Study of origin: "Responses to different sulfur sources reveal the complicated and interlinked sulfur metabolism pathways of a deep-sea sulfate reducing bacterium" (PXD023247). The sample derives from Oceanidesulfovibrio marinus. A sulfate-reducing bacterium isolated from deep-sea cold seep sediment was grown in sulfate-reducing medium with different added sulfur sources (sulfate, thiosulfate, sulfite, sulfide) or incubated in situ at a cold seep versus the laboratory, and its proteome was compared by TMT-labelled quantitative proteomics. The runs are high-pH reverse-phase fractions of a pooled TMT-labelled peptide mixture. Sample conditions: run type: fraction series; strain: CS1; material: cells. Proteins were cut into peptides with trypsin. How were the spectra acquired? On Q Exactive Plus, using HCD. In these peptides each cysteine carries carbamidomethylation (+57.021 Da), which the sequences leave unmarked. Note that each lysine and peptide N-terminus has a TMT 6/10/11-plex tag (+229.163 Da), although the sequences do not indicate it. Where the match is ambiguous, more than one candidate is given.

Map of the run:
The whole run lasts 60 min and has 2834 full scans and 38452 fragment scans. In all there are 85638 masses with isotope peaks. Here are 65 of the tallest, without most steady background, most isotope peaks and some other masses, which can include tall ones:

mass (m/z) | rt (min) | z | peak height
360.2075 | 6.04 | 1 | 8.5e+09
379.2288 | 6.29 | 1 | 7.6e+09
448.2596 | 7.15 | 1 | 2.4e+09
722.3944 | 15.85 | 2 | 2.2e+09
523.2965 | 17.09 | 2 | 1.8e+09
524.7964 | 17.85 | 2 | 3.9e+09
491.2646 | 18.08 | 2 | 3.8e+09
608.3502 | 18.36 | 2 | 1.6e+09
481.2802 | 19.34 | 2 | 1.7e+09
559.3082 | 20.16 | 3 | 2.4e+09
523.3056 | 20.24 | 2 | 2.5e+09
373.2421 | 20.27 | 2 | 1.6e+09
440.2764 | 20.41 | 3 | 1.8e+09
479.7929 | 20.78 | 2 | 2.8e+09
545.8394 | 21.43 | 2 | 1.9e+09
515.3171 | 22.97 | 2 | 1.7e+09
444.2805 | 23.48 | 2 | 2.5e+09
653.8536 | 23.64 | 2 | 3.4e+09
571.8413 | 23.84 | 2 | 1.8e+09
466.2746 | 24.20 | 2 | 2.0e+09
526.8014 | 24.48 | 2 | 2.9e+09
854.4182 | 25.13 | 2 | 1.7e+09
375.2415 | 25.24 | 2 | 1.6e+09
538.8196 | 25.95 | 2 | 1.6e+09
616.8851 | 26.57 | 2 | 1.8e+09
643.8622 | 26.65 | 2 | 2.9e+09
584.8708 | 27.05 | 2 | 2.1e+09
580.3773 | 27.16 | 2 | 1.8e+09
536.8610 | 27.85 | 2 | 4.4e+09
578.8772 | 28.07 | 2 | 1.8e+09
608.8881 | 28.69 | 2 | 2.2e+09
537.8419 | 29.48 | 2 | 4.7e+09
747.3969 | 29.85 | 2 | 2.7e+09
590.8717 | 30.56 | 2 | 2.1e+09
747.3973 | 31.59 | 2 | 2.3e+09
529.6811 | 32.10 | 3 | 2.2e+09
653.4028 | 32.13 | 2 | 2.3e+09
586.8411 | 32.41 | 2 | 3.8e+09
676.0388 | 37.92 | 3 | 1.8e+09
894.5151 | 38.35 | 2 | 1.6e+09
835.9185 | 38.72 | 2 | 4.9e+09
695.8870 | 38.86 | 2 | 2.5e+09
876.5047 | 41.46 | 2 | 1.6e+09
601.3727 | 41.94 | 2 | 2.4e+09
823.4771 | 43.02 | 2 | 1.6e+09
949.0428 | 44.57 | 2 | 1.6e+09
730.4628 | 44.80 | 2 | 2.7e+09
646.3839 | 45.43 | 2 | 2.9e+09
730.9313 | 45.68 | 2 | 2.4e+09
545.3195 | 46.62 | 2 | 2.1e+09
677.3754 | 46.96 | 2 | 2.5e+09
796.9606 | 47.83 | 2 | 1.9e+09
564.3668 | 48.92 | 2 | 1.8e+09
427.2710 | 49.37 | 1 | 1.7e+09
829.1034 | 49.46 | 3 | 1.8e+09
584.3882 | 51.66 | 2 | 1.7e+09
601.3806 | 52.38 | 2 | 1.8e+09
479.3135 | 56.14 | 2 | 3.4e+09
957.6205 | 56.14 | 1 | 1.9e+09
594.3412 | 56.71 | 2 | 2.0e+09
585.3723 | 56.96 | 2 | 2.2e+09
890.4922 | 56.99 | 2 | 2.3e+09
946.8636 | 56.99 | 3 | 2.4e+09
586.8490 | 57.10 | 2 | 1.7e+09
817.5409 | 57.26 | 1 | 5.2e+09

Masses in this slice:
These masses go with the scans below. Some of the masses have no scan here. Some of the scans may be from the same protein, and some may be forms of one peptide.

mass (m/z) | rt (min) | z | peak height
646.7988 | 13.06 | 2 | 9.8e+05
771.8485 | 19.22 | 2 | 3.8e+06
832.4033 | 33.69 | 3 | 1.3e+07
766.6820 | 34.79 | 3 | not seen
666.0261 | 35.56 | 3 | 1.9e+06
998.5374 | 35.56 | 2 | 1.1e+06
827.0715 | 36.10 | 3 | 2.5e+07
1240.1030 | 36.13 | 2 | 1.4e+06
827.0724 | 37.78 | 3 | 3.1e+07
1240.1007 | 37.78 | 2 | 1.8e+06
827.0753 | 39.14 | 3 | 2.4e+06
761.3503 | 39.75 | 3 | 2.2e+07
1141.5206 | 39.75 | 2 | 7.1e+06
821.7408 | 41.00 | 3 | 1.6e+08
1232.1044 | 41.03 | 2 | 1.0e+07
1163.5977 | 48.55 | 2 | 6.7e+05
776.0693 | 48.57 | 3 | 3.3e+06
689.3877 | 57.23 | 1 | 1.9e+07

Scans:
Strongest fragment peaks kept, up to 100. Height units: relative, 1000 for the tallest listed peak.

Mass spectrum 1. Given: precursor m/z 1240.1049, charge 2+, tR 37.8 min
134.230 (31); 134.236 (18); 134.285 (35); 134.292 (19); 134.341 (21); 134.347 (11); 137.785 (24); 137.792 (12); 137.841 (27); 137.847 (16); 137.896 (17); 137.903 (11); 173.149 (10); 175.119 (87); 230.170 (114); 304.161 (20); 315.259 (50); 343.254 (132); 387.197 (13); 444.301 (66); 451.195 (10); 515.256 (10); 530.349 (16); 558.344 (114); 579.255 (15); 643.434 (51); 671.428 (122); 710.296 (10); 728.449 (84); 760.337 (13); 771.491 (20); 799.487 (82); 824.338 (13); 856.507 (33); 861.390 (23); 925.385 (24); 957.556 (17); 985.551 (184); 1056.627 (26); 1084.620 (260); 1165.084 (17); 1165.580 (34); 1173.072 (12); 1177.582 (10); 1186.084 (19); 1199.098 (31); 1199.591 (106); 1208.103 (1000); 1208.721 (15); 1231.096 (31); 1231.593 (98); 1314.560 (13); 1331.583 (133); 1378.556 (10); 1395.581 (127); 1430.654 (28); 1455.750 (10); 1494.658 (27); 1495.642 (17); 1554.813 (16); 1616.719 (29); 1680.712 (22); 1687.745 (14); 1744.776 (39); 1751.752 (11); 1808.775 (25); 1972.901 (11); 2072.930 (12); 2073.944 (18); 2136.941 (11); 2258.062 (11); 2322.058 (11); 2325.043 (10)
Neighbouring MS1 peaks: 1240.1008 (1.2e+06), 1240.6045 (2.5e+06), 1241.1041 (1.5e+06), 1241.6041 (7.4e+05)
Proposed peptides:
1. LTNLGAGEVPNCVTNMQM[+15.9949]ER, very strong
Explained peaks:
- y1, 175.119
- intact tag, 230.170
- y2, 304.161
- a1, 315.259
- b1, 343.254
- y3-CH4SO, 387.197
- b2, 444.301
- y3, 451.195
- y4-CH4SO, 515.256
- a3, 530.349
- b3, 558.344
- y4, 579.255
- a4, 643.434
- b4, 671.428
- y5, 710.296
- b5, 728.449
- y6-CH4SO, 760.337
- a6, 771.491
- b6, 799.487
- y6, 824.338
- b7, 856.507
- y7-CH4SO, 861.390
- y7, 925.385
- a8, 957.556
- b8, 985.551
- a9, 1056.627
- b9, 1084.620
- precursor-CH4SO(2+), 1208.103
- precursor-H2O(2+), 1231.096
- precursor-NH3(2+), 1231.593
- y11-CH4SO, 1331.583
- y11-NH3, 1378.556
- y11, 1395.581
- y12-CH4SO, 1430.654
- b12, 1455.750
- y12, 1494.658
- b13, 1554.813
- y14-CH4SO, 1616.719
- y14, 1680.712
- y15-CH4SO, 1687.745
- y16-CH4SO, 1744.776
- y15, 1751.752
- y16, 1808.775
- y19, 2136.941

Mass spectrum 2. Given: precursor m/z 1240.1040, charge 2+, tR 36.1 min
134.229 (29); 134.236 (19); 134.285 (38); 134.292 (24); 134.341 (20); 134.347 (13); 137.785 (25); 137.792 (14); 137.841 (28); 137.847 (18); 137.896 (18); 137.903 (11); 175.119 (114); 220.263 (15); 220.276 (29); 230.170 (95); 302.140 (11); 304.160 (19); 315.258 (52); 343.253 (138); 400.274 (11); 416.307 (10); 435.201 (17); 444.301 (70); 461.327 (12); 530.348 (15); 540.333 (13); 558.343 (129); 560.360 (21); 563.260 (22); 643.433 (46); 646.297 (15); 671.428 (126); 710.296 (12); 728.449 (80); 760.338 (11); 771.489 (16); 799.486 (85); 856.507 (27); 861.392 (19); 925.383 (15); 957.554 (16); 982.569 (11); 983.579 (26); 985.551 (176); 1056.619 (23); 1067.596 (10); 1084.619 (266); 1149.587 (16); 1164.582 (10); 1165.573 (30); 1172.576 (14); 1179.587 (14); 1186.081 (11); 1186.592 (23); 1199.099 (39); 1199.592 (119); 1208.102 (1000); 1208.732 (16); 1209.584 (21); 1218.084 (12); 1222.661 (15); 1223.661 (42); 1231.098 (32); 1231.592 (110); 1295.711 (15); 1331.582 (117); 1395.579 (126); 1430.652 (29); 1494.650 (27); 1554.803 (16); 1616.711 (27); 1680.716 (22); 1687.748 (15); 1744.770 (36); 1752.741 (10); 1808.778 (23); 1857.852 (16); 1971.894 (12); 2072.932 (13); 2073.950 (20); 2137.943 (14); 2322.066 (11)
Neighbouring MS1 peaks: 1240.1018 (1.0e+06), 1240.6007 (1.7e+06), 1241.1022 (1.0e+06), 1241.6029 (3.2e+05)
Same precursor as scan 1, but 2 min earlier. A modification may sit on another residue here, which would move the fragments between the two sites. Recurring here: scan 1's y1, y2, y5, y7, y11, y12, y14 and y16.
Proposed peptides:
1. LTNLGAGEVPNCVTNM[+15.9949]QMER, very strong
Explained peaks:
- y1, 175.119
- intact tag, 230.170
- y2, 304.160
- a1, 315.258
- b1, 343.253
- a2, 416.307
- y3, 435.201
- b2, 444.301
- a3, 530.348
- b3-H2O, 540.333
- b3, 558.343
- y4, 563.260
- a4, 643.433
- y5-CH4SO, 646.297
- b4, 671.428
- y5, 710.296
- b5, 728.449
- y6-CH4SO, 760.338
- a6, 771.489
- b6, 799.486
- b7, 856.507
- y7-CH4SO, 861.392
- y7, 925.383
- a8, 957.554
- b8, 985.551
- a9, 1056.619
- b9-NH3, 1067.596
- b9, 1084.619
- precursor-CH4SO(2+), 1208.102
- precursor-H2O(2+), 1231.098
- precursor-NH3(2+), 1231.592
- b11, 1295.711
- y11-CH4SO, 1331.582
- y11, 1395.579
- y12-CH4SO, 1430.652
- y12, 1494.650
- b13, 1554.803
- y14-CH4SO, 1616.711
- y14, 1680.716
- y15-CH4SO, 1687.748
- y16-CH4SO, 1744.770
- y16, 1808.778
- y17-CH4SO, 1857.852
- y18-CH4SO, 1971.894
- y19-CH4SO, 2072.932
- y19-CH4SO isotope, 2073.950

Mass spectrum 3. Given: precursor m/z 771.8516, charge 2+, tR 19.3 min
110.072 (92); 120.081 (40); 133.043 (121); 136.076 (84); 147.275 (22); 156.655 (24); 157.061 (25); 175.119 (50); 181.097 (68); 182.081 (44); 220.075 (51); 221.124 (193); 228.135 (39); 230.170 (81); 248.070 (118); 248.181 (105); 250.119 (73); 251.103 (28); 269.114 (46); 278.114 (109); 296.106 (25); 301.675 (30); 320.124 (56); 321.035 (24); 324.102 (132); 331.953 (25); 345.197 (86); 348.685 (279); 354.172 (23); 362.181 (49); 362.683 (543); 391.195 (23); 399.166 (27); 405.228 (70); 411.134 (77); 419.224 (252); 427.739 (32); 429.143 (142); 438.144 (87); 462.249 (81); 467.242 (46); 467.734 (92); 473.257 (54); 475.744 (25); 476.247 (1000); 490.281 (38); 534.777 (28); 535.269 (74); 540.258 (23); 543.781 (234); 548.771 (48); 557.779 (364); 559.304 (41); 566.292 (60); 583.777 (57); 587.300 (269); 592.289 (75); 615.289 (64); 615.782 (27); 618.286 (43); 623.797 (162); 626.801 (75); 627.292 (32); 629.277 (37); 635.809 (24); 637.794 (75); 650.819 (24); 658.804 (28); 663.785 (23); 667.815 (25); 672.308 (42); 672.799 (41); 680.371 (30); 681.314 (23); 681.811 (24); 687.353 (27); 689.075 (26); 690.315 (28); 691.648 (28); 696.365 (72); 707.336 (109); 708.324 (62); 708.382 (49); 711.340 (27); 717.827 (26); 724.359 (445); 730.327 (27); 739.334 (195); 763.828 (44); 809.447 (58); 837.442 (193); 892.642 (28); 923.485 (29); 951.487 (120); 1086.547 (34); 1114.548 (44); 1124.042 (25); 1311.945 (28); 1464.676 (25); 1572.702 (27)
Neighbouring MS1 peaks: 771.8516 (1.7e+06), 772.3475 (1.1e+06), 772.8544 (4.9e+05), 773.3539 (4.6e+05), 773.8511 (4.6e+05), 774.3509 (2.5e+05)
Proposed peptides:
1. DQNHLNYCSY, strong
Explained peaks:
- immonium H, 110.072
- immonium C(cam), 133.043
- immonium Y, 136.076
- y1, 182.081
- int. CS-CO, 220.075
- int. LN, 228.135
- intact tag, 230.170
- int. CS, 248.070
- int. NY-CO, 250.119
- y2-H2O, 251.103
- y2, 269.114
- int. NY, 278.114
- int. YC-CO, 296.106
- int. YC, 324.102
- b1, 345.197
- int. LNY, 391.195
- y3-H2O, 411.134
- b5(2+), 419.224
- y3, 429.143
- int. NYC, 438.144
- b6-H2O(2+), 467.242
- b6-NH3(2+), 467.734
- b2, 473.257
- b6(2+), 476.247
- b7-H2O(2+), 548.771
- b7(2+), 557.779
- a3, 559.304
- b3, 587.300
- b8-NH3(2+), 629.277
- b8(2+), 637.794
- b9-H2O(2+), 672.308
- b9-NH3(2+), 672.799
- b9(2+), 681.314
- b9(2+) isotope, 681.811
- a4, 696.365
- b4-NH3, 707.336
- b4, 724.359
- a5, 809.447
- b5, 837.442
- a6, 923.485
- b6, 951.487
- b7, 1114.548

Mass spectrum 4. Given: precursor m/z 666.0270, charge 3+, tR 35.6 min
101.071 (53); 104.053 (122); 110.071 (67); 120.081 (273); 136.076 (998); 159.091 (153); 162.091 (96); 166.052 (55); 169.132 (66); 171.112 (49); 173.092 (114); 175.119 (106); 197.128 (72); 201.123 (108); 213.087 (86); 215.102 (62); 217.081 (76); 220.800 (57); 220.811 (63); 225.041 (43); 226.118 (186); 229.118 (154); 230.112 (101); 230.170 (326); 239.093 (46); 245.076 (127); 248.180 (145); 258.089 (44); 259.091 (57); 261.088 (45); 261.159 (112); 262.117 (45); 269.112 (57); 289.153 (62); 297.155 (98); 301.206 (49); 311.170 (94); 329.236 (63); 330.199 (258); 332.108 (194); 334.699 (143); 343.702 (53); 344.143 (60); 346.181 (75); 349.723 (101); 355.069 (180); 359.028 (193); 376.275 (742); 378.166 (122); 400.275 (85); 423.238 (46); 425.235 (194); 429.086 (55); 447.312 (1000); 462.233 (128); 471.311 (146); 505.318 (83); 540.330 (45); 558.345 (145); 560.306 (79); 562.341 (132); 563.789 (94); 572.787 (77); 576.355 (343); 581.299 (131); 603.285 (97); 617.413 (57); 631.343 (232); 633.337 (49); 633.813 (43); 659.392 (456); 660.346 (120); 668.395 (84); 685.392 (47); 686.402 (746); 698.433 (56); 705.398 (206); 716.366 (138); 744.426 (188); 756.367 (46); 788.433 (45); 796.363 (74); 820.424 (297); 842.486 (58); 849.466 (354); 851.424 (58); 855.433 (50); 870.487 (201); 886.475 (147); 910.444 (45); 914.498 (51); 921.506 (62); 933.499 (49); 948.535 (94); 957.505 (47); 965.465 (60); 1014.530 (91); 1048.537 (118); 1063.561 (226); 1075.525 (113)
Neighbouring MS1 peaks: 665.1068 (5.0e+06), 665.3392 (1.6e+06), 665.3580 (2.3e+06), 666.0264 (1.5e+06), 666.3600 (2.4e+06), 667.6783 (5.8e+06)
Proposed peptides:
1. VAASQYVDLN[+0.9840]EEAK, very strong
Explained peaks:
- immonium Q, 101.071
- immonium Y, 136.076
- int. DL-CO, 201.123
- int. VD, 215.102
- int. N[+0.9840]E-CO, 217.081
- int. DL, 229.118
- int. AAS, 230.112
- intact tag, 230.170
- int. N[+0.9840]E, 245.076
- int. EE, 259.091
- b1, 329.236
- int. DLN[+0.9840], 344.143
- y1, 376.275
- int. YVD, 378.166
- b2, 400.275
- y2, 447.312
- b3, 471.311
- b4-H2O, 540.330
- b4, 558.345
- y3, 576.355
- precursor-NH3(3+), 660.346
- b5-H2O, 668.395
- b5, 686.402
- y4, 705.398
- y5, 820.424
- b6, 849.466
- y6, 933.499
- b7, 948.535
- y7, 1048.537
- b8, 1063.561

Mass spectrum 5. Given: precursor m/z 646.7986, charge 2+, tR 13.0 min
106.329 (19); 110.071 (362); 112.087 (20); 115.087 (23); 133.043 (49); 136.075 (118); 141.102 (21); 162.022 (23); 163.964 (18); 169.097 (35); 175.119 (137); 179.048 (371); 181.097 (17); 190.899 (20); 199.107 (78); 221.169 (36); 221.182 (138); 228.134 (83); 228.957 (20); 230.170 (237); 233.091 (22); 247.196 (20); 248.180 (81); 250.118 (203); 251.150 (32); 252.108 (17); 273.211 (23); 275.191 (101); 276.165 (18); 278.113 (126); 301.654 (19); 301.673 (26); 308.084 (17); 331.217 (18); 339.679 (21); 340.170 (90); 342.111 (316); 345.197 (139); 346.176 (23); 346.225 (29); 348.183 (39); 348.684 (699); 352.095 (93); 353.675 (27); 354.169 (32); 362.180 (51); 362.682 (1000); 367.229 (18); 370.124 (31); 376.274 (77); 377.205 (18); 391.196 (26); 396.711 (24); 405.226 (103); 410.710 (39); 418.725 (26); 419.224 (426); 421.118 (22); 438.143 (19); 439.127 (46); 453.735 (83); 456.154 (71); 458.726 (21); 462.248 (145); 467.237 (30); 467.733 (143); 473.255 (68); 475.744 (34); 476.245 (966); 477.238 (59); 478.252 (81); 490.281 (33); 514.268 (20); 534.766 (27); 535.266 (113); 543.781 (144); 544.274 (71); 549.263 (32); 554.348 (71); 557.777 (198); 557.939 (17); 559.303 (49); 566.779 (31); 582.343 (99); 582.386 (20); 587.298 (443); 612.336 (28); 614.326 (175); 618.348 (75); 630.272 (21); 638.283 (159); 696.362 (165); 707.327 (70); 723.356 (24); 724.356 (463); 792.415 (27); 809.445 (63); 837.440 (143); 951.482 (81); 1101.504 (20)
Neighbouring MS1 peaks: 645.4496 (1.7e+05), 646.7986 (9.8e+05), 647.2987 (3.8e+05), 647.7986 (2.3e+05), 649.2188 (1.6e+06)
Against scan 3, the neutral mass is about 250.11 Da lighter. Shared peaks include that scan's b2, b3, b4, b5, b5(2+), b6, b6(2+) and b7(2+).
Proposed peptides:
1. DQNHLNYC, very strong
Explained peaks:
- immonium H, 110.071
- immonium C(cam), 133.043
- immonium Y, 136.075
- y1, 179.048
- int. LN, 228.134
- intact tag, 230.170
- int. NY-CO, 250.118
- int. HL, 251.150
- int. NH, 252.108
- int. NY, 278.113
- y2, 342.111
- b1, 345.197
- b4-H2O(2+), 353.675
- b4-NH3(2+), 354.169
- b4(2+), 362.682
- int. LNY, 391.196
- b5-NH3(2+), 410.710
- b5(2+), 419.224
- y3-H2O, 438.143
- y3-NH3, 439.127
- y3, 456.154
- b6-H2O(2+), 467.237
- b6-NH3(2+), 467.733
- b2, 473.255
- b6(2+), 476.245
- b7-NH3(2+), 549.263
- b7(2+), 557.777
- a3, 559.303
- b3, 587.298
- precursor-NH3(2+), 638.283
- a4, 696.362
- b4-NH3, 707.327
- b4, 724.356
- a5, 809.445
- b5, 837.440
- b6, 951.482

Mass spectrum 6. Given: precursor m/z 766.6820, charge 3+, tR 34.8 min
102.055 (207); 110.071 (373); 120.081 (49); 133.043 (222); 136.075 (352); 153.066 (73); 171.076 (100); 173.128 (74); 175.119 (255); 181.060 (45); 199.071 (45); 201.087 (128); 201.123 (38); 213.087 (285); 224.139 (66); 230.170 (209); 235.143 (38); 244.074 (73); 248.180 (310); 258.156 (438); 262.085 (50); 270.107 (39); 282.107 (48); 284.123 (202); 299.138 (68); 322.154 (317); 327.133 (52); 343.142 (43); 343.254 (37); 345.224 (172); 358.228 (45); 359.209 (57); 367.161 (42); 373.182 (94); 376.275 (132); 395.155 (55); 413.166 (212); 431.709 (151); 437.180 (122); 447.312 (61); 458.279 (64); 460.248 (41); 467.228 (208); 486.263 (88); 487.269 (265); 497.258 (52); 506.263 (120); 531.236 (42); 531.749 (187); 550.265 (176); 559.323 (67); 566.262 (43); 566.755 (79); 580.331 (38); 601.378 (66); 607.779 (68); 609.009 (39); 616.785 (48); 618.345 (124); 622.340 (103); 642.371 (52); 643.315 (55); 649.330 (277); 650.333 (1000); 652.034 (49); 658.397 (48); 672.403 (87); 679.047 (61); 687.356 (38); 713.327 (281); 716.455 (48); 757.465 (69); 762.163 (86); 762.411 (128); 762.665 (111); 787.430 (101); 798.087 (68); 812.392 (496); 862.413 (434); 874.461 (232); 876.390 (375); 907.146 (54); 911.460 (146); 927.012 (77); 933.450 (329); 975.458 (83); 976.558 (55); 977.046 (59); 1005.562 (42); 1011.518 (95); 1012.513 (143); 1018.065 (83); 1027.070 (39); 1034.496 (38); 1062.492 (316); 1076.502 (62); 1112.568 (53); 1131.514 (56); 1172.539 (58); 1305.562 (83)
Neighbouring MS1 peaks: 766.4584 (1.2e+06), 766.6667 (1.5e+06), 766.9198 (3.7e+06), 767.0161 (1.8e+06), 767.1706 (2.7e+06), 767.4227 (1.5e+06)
Proposed peptides:
1. EQYPDAECTVYYIDM[+15.9949]R, very strong
Explained peaks:
- immonium E, 102.055
- immonium C(cam), 133.043
- immonium Y, 136.075
- y2-NH3(2+), 153.066
- y1, 175.119
- intact tag, 230.170
- y2-CH4SO, 258.156
- int. PDA, 284.123
- y2, 322.154
- b1, 359.209
- y3-CH4SO, 373.182
- int. PDAE, 413.166
- y3, 437.180
- y4-CH4SO, 486.263
- b2, 487.269
- y4, 550.265
- a3, 622.340
- y5-CH4SO, 649.330
- b3, 650.333
- y5, 713.327
- y6-CH4SO, 812.392
- b5, 862.413
- y6, 876.390
- y7-CH4SO, 911.460
- b6, 933.450
- y7, 975.458
- y8-CH4SO, 1012.513
- a7, 1034.496
- b7, 1062.492
- y8, 1076.502
- y9-CH4SO, 1172.539
- b9-H2O, 1305.562

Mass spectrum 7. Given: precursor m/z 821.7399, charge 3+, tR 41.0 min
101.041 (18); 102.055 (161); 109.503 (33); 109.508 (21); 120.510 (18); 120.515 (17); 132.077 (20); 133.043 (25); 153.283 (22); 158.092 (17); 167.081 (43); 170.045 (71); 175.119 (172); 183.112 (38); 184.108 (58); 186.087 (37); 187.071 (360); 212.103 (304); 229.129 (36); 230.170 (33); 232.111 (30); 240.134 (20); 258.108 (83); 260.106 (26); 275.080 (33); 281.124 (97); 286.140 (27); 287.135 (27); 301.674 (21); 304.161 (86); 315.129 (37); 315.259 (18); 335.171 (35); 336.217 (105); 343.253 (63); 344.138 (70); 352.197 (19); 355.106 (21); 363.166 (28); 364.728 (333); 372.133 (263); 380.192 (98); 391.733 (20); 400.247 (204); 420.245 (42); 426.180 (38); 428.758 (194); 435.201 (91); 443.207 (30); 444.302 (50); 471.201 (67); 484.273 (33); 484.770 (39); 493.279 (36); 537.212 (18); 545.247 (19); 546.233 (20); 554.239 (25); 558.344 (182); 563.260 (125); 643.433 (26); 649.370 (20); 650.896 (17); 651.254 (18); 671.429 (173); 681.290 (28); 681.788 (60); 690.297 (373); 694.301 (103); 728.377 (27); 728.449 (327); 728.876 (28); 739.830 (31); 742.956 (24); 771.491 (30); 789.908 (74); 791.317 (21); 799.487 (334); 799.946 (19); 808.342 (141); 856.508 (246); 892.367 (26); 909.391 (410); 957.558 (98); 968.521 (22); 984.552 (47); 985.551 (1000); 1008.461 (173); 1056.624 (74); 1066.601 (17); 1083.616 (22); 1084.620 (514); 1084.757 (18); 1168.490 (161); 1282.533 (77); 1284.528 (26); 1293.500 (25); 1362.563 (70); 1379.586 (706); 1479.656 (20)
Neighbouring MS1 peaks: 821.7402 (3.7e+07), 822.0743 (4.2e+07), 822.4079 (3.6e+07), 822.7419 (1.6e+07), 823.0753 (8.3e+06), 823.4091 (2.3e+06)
Relative to scan 2, this peptide measures about 16.00 Da lighter. Shared peaks include scan 2's b6, b7, b8, b9, y1, y2, y3 and y4. Moved by the same mass: that scan's y5 to 694.301, y7 to 909.391, y11 to 1379.586.
Proposed peptides:
1. LTNLGAGEVPNCVTNMQMER, very strong
Explained peaks:
- immonium E, 102.055
- immonium C(cam), 133.043
- y1-NH3, 158.092
- y1, 175.119
- int. PN-CO, 184.108
- int. GAG, 186.087
- int. GE, 187.071
- int. PN, 212.103
- intact tag, 230.170
- int. CV-CO, 232.111
- int. AGE, 258.108
- int. CV, 260.106
- int. NC, 275.080
- int. GEV, 286.140
- y2-NH3, 287.135
- y2, 304.161
- int. GAGE, 315.129
- a1, 315.259
- b1, 343.253
- int. PNC, 372.133
- y3, 435.201
- b2, 444.302
- int. VPNC, 471.201
- y4-H2O, 545.247
- y4-NH3, 546.233
- b3, 558.344
- y4, 563.260
- a4, 643.433
- b4, 671.429
- y11-H2O(2+), 681.290
- y11-NH3(2+), 681.788
- y11(2+), 690.297
- y5, 694.301
- b5, 728.449
- y12(2+), 739.830
- a6, 771.491
- y6-NH3, 791.317
- b6, 799.487
- y6, 808.342
- b7, 856.508
- y7-NH3, 892.367
- y7, 909.391
- a8, 957.558
- b8-NH3, 968.521
- b8, 985.551
- y8, 1008.461
- a9, 1056.624
- b9-H2O, 1066.601
- b9, 1084.620
- y9, 1168.490
- y10, 1282.533
- y11-NH3, 1362.563
- y11, 1379.586

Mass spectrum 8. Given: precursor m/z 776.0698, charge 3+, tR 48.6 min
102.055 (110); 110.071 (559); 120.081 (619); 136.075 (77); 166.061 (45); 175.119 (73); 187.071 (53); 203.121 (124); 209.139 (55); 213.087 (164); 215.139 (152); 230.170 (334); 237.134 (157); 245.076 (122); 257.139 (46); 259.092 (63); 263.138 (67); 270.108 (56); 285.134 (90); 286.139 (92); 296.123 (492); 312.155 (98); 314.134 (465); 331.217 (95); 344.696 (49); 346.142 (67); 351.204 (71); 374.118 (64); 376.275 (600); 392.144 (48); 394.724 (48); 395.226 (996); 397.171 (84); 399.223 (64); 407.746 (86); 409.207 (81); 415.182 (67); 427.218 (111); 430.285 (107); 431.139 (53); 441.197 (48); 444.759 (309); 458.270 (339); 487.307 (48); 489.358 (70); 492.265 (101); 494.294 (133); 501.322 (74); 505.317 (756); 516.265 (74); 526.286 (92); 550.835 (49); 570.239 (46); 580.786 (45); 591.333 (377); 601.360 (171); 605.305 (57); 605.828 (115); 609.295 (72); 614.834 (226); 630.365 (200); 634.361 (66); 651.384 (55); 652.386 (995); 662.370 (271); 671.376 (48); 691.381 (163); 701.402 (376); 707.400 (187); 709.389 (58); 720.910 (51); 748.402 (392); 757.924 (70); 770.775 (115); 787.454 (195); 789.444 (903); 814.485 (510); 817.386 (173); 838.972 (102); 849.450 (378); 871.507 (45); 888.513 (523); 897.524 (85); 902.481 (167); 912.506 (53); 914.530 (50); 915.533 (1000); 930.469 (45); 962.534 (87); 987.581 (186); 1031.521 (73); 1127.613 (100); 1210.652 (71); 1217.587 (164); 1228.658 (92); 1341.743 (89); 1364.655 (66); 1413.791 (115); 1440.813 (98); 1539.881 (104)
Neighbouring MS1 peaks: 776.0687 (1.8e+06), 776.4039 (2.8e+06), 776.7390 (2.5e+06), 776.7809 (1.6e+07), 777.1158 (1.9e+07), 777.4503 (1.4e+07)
Proposed peptides:
1. FDVPVDEEGFITGGEEK, very strong
Explained peaks:
- immonium E, 102.055
- immonium F, 120.081
- intact tag, 230.170
- int. DVP, 312.155
- int. DEE, 374.118
- y1, 376.275
- int. DEEG, 431.139
- int. PVDE, 441.197
- y2-H2O, 487.307
- b2, 492.265
- y2, 505.317
- int. PVDEE, 570.239
- b3, 591.333
- y3, 634.361
- y4, 691.381
- y5, 748.402
- b5, 787.454
- y6, 849.450
- b6, 902.481
- y7, 962.534
- b7, 1031.521
- b9, 1217.587
- b10, 1364.655

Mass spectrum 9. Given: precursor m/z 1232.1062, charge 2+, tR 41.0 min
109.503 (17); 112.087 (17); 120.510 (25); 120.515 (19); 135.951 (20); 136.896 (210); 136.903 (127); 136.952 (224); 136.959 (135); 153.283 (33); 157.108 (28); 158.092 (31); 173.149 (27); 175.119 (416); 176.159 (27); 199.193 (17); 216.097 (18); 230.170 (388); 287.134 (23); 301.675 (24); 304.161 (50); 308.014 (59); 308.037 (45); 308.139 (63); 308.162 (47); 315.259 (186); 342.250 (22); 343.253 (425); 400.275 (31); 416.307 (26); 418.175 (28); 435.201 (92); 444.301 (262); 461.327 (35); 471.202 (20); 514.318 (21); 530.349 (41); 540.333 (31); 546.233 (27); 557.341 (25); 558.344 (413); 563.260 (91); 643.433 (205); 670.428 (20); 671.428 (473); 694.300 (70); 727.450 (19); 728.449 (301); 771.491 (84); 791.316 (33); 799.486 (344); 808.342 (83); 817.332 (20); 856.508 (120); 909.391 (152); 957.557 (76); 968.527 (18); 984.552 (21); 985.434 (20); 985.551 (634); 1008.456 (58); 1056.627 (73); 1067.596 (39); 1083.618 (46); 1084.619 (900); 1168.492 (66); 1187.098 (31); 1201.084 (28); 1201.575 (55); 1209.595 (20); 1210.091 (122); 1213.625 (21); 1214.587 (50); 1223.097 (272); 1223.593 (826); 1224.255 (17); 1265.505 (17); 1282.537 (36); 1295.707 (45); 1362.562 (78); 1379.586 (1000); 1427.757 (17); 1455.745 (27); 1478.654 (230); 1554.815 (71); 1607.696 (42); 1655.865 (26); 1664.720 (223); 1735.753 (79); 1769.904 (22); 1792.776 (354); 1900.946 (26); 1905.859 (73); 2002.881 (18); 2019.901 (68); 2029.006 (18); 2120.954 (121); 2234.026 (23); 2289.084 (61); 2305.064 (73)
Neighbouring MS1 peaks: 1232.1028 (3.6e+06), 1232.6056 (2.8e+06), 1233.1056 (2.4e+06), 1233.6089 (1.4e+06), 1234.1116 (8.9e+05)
The same neutral mass as scan 7, at another charge and at about the same time. Shared peaks include that scan's y4, y5, y6, y7, y8, y9, y10 and y11.
Proposed peptides:
1. LTNLGAGEVPNCVTNMQMER, very strong
Explained peaks:
- immonium R-NH3, 112.087
- y1-H2O, 157.108
- y1-NH3, 158.092
- y1, 175.119
- int. TN, 216.097
- intact tag, 230.170
- y2-NH3, 287.134
- y2, 304.161
- a1, 315.259
- b1, 343.253
- a2, 416.307
- y3-NH3, 418.175
- y3, 435.201
- b2, 444.301
- int. VPNC, 471.202
- a3, 530.349
- b3-H2O, 540.333
- y4-NH3, 546.233
- b3, 558.344
- y4, 563.260
- a4, 643.433
- b4, 671.428
- y5, 694.300
- b5, 728.449
- a6, 771.491
- y6-NH3, 791.316
- b6, 799.486
- y6, 808.342
- b7, 856.508
- y7, 909.391
- a8, 957.557
- b8-NH3, 968.527
- b8, 985.551
- y8, 1008.456
- a9, 1056.627
- b9-NH3, 1067.596
- b9, 1084.619
- y9, 1168.492
- precursor-H2O(2+), 1223.097
- precursor-NH3(2+), 1223.593
- y10-NH3, 1265.505
- y10, 1282.537
- b11, 1295.707
- y11-NH3, 1362.562
- y11, 1379.586
- a12, 1427.757
- b12, 1455.745
- y12, 1478.654
- b13, 1554.815
- y13, 1607.696
- b14, 1655.865
- y14, 1664.720
- y15, 1735.753
- b15, 1769.904
- y16, 1792.776
- b16, 1900.946
- y17, 1905.859
- y18-NH3, 2002.881
- y18, 2019.901
- b17, 2029.006
- y19, 2120.954
- b19, 2289.084

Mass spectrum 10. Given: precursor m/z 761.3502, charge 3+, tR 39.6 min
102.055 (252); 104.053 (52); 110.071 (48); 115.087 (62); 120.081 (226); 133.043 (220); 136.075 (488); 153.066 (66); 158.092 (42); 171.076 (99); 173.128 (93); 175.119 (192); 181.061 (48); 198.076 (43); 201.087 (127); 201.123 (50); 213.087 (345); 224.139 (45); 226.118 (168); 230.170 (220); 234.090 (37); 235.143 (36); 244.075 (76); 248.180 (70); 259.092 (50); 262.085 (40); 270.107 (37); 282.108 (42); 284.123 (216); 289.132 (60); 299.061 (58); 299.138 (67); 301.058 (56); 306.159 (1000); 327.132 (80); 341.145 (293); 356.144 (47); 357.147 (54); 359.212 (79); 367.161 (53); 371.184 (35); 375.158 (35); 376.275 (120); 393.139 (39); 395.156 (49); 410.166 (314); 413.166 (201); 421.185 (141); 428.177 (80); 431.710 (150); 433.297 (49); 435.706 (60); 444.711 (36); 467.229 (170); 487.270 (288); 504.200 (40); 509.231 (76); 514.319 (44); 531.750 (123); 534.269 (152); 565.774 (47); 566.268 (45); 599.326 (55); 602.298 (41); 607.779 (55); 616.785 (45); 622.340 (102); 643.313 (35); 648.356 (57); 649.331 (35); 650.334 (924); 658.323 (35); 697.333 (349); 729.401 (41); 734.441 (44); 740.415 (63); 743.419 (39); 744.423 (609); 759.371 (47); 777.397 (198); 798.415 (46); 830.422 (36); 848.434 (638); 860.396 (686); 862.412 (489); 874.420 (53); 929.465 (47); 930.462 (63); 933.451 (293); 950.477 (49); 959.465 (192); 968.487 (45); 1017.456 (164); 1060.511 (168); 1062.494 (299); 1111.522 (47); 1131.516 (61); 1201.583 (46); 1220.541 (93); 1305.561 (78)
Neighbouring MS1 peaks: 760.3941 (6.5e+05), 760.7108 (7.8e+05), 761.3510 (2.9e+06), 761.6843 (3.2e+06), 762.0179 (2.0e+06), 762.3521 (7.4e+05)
Relative to scan 6, the neutral mass is about 16.00 Da lighter. Recurring here: scan 6's b1, b2, b3, b5, b6, b7 and y1. Shifted by that mass: that scan's y2 to 306.159, y3 to 421.185, y4 to 534.269, y5 to 697.333, y6 to 860.396.
Proposed peptides:
1. EQYPDAECTVYYIDMR, very strong
Explained peaks:
- immonium E, 102.055
- immonium M, 104.053
- immonium C(cam), 133.043
- immonium Y, 136.075
- y1-NH3, 158.092
- int. TV-CO, 173.128
- y1, 175.119
- int. AE, 201.087
- int. TV, 201.123
- int. PD, 213.087
- intact tag, 230.170
- int. CT-CO, 234.090
- int. CT-H2O, 244.075
- int. CT, 262.085
- int. PDA, 284.123
- y2-NH3, 289.132
- int. YY-CO, 299.138
- y2, 306.159
- int. YY, 327.132
- b1, 359.212
- int. PDAE, 413.166
- y3, 421.185
- b2, 487.270
- y4, 534.269
- a3, 622.340
- b3, 650.334
- y5, 697.333
- y6, 860.396
- b5, 862.412
- b6, 933.451
- y7, 959.465
- y8, 1060.511
- b7, 1062.494
- y9, 1220.541
- b9-H2O, 1305.561

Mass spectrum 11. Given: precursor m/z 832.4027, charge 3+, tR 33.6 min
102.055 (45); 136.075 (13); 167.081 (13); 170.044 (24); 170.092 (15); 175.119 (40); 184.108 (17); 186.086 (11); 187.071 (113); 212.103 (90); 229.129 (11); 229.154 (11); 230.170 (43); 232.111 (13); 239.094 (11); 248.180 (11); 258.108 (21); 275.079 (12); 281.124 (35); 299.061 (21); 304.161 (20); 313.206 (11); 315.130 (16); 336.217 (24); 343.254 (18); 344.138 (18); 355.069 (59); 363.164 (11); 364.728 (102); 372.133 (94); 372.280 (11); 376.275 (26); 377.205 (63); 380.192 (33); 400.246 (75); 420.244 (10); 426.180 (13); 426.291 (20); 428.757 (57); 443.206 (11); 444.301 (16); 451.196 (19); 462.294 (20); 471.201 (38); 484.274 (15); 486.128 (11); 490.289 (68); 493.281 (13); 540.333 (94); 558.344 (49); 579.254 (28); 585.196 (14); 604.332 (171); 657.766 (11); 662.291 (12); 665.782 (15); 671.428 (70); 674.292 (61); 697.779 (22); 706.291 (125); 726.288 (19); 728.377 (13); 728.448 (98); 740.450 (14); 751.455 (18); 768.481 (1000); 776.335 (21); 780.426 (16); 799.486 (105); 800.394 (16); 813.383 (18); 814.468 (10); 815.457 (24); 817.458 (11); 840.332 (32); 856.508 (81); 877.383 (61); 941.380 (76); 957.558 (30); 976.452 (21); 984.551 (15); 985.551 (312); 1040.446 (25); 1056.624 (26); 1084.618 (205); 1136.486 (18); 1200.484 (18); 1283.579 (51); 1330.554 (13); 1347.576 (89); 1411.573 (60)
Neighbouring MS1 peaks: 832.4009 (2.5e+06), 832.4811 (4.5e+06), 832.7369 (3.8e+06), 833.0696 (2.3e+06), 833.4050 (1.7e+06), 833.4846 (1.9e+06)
Relative to scan 1, the neutral mass is about 15.99 Da heavier. Recurring here: scan 1's b6, b7, b8, b9, y1, y2, y3 and y4. Shifted by that mass: that scan's y5 to 726.288, y6 to 840.332, y7 to 941.380, y11 to 1411.573.
Proposed peptides:
1. LTNLGAGEVPNCVTNM[+15.9949]QM[+15.9949]ER, very strong
Explained peaks:
- immonium E, 102.055
- y1, 175.119
- int. GAG, 186.086
- intact tag, 230.170
- int. AGE, 258.108
- y4-H2O(2+), 281.124
- y2, 304.161
- int. GAGE, 315.130
- b1, 343.254
- int. PNC, 372.133
- b2-H2O, 426.291
- b2, 444.301
- y3, 451.196
- int. VPNC, 471.201
- b3-H2O, 540.333
- b3, 558.344
- y4, 579.254
- y10(2+), 657.766
- y5-CH4SO, 662.291
- b4, 671.428
- y11-CH4SO(2+), 674.292
- y11-NH3(2+), 697.779
- y11(2+), 706.291
- y5, 726.288
- b5, 728.448
- y6-CH4SO, 776.335
- b6, 799.486
- y6, 840.332
- b7, 856.508
- y7-CH4SO, 877.383
- y7, 941.380
- a8, 957.558
- y8-CH4SO, 976.452
- b8, 985.551
- y8, 1040.446
- a9, 1056.624
- b9, 1084.618
- y9-CH4SO, 1136.486
- y9, 1200.484
- y11-CH4SO, 1347.576
- y11, 1411.573

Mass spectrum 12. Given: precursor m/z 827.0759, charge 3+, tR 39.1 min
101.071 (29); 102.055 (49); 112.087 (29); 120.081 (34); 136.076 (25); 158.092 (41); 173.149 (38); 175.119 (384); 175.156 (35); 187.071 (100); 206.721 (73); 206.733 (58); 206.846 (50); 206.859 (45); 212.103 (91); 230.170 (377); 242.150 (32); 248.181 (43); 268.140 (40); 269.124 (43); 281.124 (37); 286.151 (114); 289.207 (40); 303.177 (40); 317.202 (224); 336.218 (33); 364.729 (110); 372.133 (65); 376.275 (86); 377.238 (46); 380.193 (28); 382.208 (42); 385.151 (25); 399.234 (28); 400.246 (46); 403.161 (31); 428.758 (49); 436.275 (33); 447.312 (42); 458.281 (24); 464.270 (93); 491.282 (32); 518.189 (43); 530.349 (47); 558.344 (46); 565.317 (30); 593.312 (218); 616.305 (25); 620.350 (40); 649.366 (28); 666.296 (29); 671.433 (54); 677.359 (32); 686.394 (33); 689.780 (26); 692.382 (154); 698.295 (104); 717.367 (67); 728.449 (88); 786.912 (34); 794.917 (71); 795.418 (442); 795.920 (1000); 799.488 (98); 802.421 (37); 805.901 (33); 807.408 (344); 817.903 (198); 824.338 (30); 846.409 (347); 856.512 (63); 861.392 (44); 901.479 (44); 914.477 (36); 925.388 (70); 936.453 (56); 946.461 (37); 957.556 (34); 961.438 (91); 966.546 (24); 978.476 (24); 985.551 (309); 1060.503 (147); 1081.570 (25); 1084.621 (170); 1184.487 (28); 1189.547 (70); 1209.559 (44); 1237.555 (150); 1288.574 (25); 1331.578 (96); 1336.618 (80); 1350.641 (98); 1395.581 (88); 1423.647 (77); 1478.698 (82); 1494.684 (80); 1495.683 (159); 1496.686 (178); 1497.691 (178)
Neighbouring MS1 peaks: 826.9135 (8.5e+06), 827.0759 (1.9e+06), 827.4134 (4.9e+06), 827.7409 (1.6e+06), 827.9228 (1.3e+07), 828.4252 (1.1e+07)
Same neutral mass as scan 1, in a different charge state. A modification may sit on another residue here, which would move the fragments between the two sites. Recurring here: that scan's b6, b7, b8, b9, y1, y6, y7 and y11.
Proposed peptides:
1. LTNLGAGEVPNCVTNM[+15.9949]QMER, moderate
2. LTNLGAGEVPNCVTNMQM[+15.9949]ER, very weak
Positional isomers that this scan does not fully resolve.
Explained peaks (top candidate):
- immonium Q, 101.071
- immonium E, 102.055
- immonium R-NH3, 112.087
- y1-NH3, 158.092
- y1, 175.119
- intact tag, 230.170
- int. LGA, 242.150
- y2-H2O, 286.151
- int. PNC, 372.133
- a3, 530.349
- b3, 558.344
- y11-CH4SO(2+), 666.296
- b4, 671.433
- y11-NH3(2+), 689.780
- y11(2+), 698.295
- b5, 728.449
- b6, 799.488
- y6, 824.338
- b7, 856.512
- y7-CH4SO, 861.392
- y7, 925.388
- a8, 957.556
- y17(2+), 961.438
- b8, 985.551
- b9, 1084.621
- y9, 1184.487
- y11-CH4SO, 1331.578
- y11, 1395.581

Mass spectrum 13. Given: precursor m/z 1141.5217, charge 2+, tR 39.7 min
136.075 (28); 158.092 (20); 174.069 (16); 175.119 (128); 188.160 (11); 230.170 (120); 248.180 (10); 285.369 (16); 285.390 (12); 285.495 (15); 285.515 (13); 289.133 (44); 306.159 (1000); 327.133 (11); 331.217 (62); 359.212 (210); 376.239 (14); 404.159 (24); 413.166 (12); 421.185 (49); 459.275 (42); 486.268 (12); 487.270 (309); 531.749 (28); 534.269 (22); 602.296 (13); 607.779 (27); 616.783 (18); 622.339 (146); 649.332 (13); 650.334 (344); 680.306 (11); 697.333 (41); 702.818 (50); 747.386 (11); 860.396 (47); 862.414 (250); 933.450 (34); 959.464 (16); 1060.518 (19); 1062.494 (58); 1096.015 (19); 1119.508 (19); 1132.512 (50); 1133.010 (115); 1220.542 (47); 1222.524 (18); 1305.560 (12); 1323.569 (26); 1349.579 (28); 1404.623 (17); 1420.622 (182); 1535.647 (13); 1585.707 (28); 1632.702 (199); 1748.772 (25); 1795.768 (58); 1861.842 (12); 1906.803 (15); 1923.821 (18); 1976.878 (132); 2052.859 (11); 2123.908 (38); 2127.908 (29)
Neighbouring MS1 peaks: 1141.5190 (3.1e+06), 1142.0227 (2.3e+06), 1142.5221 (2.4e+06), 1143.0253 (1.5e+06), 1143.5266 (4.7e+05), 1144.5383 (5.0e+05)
Same neutral mass as scan 10, in a different charge state and at about the same time. Shared peaks include scan 10's y2, y3, y4, y5, y6, y7, y8 and y9.
Proposed peptides:
1. EQYPDAECTVYYIDMR, very strong
Explained peaks:
- immonium Y, 136.075
- y1-NH3, 158.092
- y1, 175.119
- intact tag, 230.170
- y2-NH3, 289.133
- y2, 306.159
- int. YY, 327.133
- a1, 331.217
- b1, 359.212
- y3-NH3, 404.159
- int. PDAE, 413.166
- y3, 421.185
- a2, 459.275
- b2, 487.270
- y4, 534.269
- a3, 622.339
- b3, 650.334
- y5-NH3, 680.306
- y5, 697.333
- b4, 747.386
- y6, 860.396
- b5, 862.414
- b6, 933.450
- y7, 959.464
- y8, 1060.518
- b7, 1062.494
- precursor-H2O(2+), 1132.512
- precursor-NH3(2+), 1133.010
- y9, 1220.542
- b8, 1222.524
- b9-H2O, 1305.560
- b9, 1323.569
- y10, 1349.579
- b10-H2O, 1404.623
- y11, 1420.622
- y12, 1535.647
- b11, 1585.707
- y13, 1632.702
- b12, 1748.772
- y14, 1795.768
- b13, 1861.842
- y15-NH3, 1906.803
- y15, 1923.821
- b14, 1976.878

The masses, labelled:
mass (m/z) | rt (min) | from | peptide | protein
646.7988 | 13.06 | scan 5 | DQNHLNYC | CoB--CoM heterodisulfide reductase iron-sulfur subunit A family protein (A0A6P1ZKR0)
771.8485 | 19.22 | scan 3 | DQNHLNYCSY | CoB--CoM heterodisulfide reductase iron-sulfur subunit A family protein (A0A6P1ZKR0)
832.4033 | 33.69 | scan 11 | LTNLGAGEVPNCVTNM[+15.9949]QM[+15.9949]ER | CoB--CoM heterodisulfide reductase iron-sulfur subunit A family protein (A0A6P1ZKR0)
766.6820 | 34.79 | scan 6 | EQYPDAECTVYYIDM[+15.9949]R | CoB--CoM heterodisulfide reductase iron-sulfur subunit A family protein (A0A6P1ZKR0)
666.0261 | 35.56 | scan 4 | VAASQYVDLN[+0.9840]EEAK | CoB--CoM heterodisulfide reductase iron-sulfur subunit A family protein (A0A6P1ZKR0)
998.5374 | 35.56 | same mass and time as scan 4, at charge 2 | VAASQYVDLN[+0.9840]EEAK | CoB--CoM heterodisulfide reductase iron-sulfur subunit A family protein (A0A6P1ZKR0)
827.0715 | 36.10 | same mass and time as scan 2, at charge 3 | LTNLGAGEVPNCVTNM[+15.9949]QMER | CoB--CoM heterodisulfide reductase iron-sulfur subunit A family protein (A0A6P1ZKR0)
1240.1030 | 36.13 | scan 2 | LTNLGAGEVPNCVTNM[+15.9949]QMER | CoB--CoM heterodisulfide reductase iron-sulfur subunit A family protein (A0A6P1ZKR0)
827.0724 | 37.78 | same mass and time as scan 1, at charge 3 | LTNLGAGEVPNCVTNMQM[+15.9949]ER | CoB--CoM heterodisulfide reductase iron-sulfur subunit A family protein (A0A6P1ZKR0)
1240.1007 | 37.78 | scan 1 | LTNLGAGEVPNCVTNMQM[+15.9949]ER | CoB--CoM heterodisulfide reductase iron-sulfur subunit A family protein (A0A6P1ZKR0)
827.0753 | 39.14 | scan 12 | LTNLGAGEVPNCVTNM[+15.9949]QMER (site uncertain) | CoB--CoM heterodisulfide reductase iron-sulfur subunit A family protein (A0A6P1ZKR0)
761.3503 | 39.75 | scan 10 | EQYPDAECTVYYIDMR | CoB--CoM heterodisulfide reductase iron-sulfur subunit A family protein (A0A6P1ZKR0)
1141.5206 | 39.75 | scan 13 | EQYPDAECTVYYIDMR | CoB--CoM heterodisulfide reductase iron-sulfur subunit A family protein (A0A6P1ZKR0)
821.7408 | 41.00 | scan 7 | LTNLGAGEVPNCVTNMQMER | CoB--CoM heterodisulfide reductase iron-sulfur subunit A family protein (A0A6P1ZKR0)
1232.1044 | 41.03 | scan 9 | LTNLGAGEVPNCVTNMQMER | CoB--CoM heterodisulfide reductase iron-sulfur subunit A family protein (A0A6P1ZKR0)
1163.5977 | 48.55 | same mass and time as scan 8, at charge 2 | FDVPVDEEGFITGGEEK | CoB--CoM heterodisulfide reductase iron-sulfur subunit A family protein (A0A6P1ZKR0)
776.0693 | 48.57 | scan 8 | FDVPVDEEGFITGGEEK | CoB--CoM heterodisulfide reductase iron-sulfur subunit A family protein (A0A6P1ZKR0)
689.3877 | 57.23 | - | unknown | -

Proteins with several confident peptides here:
- Scans 1, 2, 3, 4, 5, 6, 7, 8, 9, 10, 11, 12 and 13: 6 peptides of CoB--CoM heterodisulfide reductase iron-sulfur subunit A family protein (DQK91_00235, A0A6P1ZKR0). These scans cover residues 159-172, 195-214, 248-257, 272-287 and 360-376 of its 411 residues.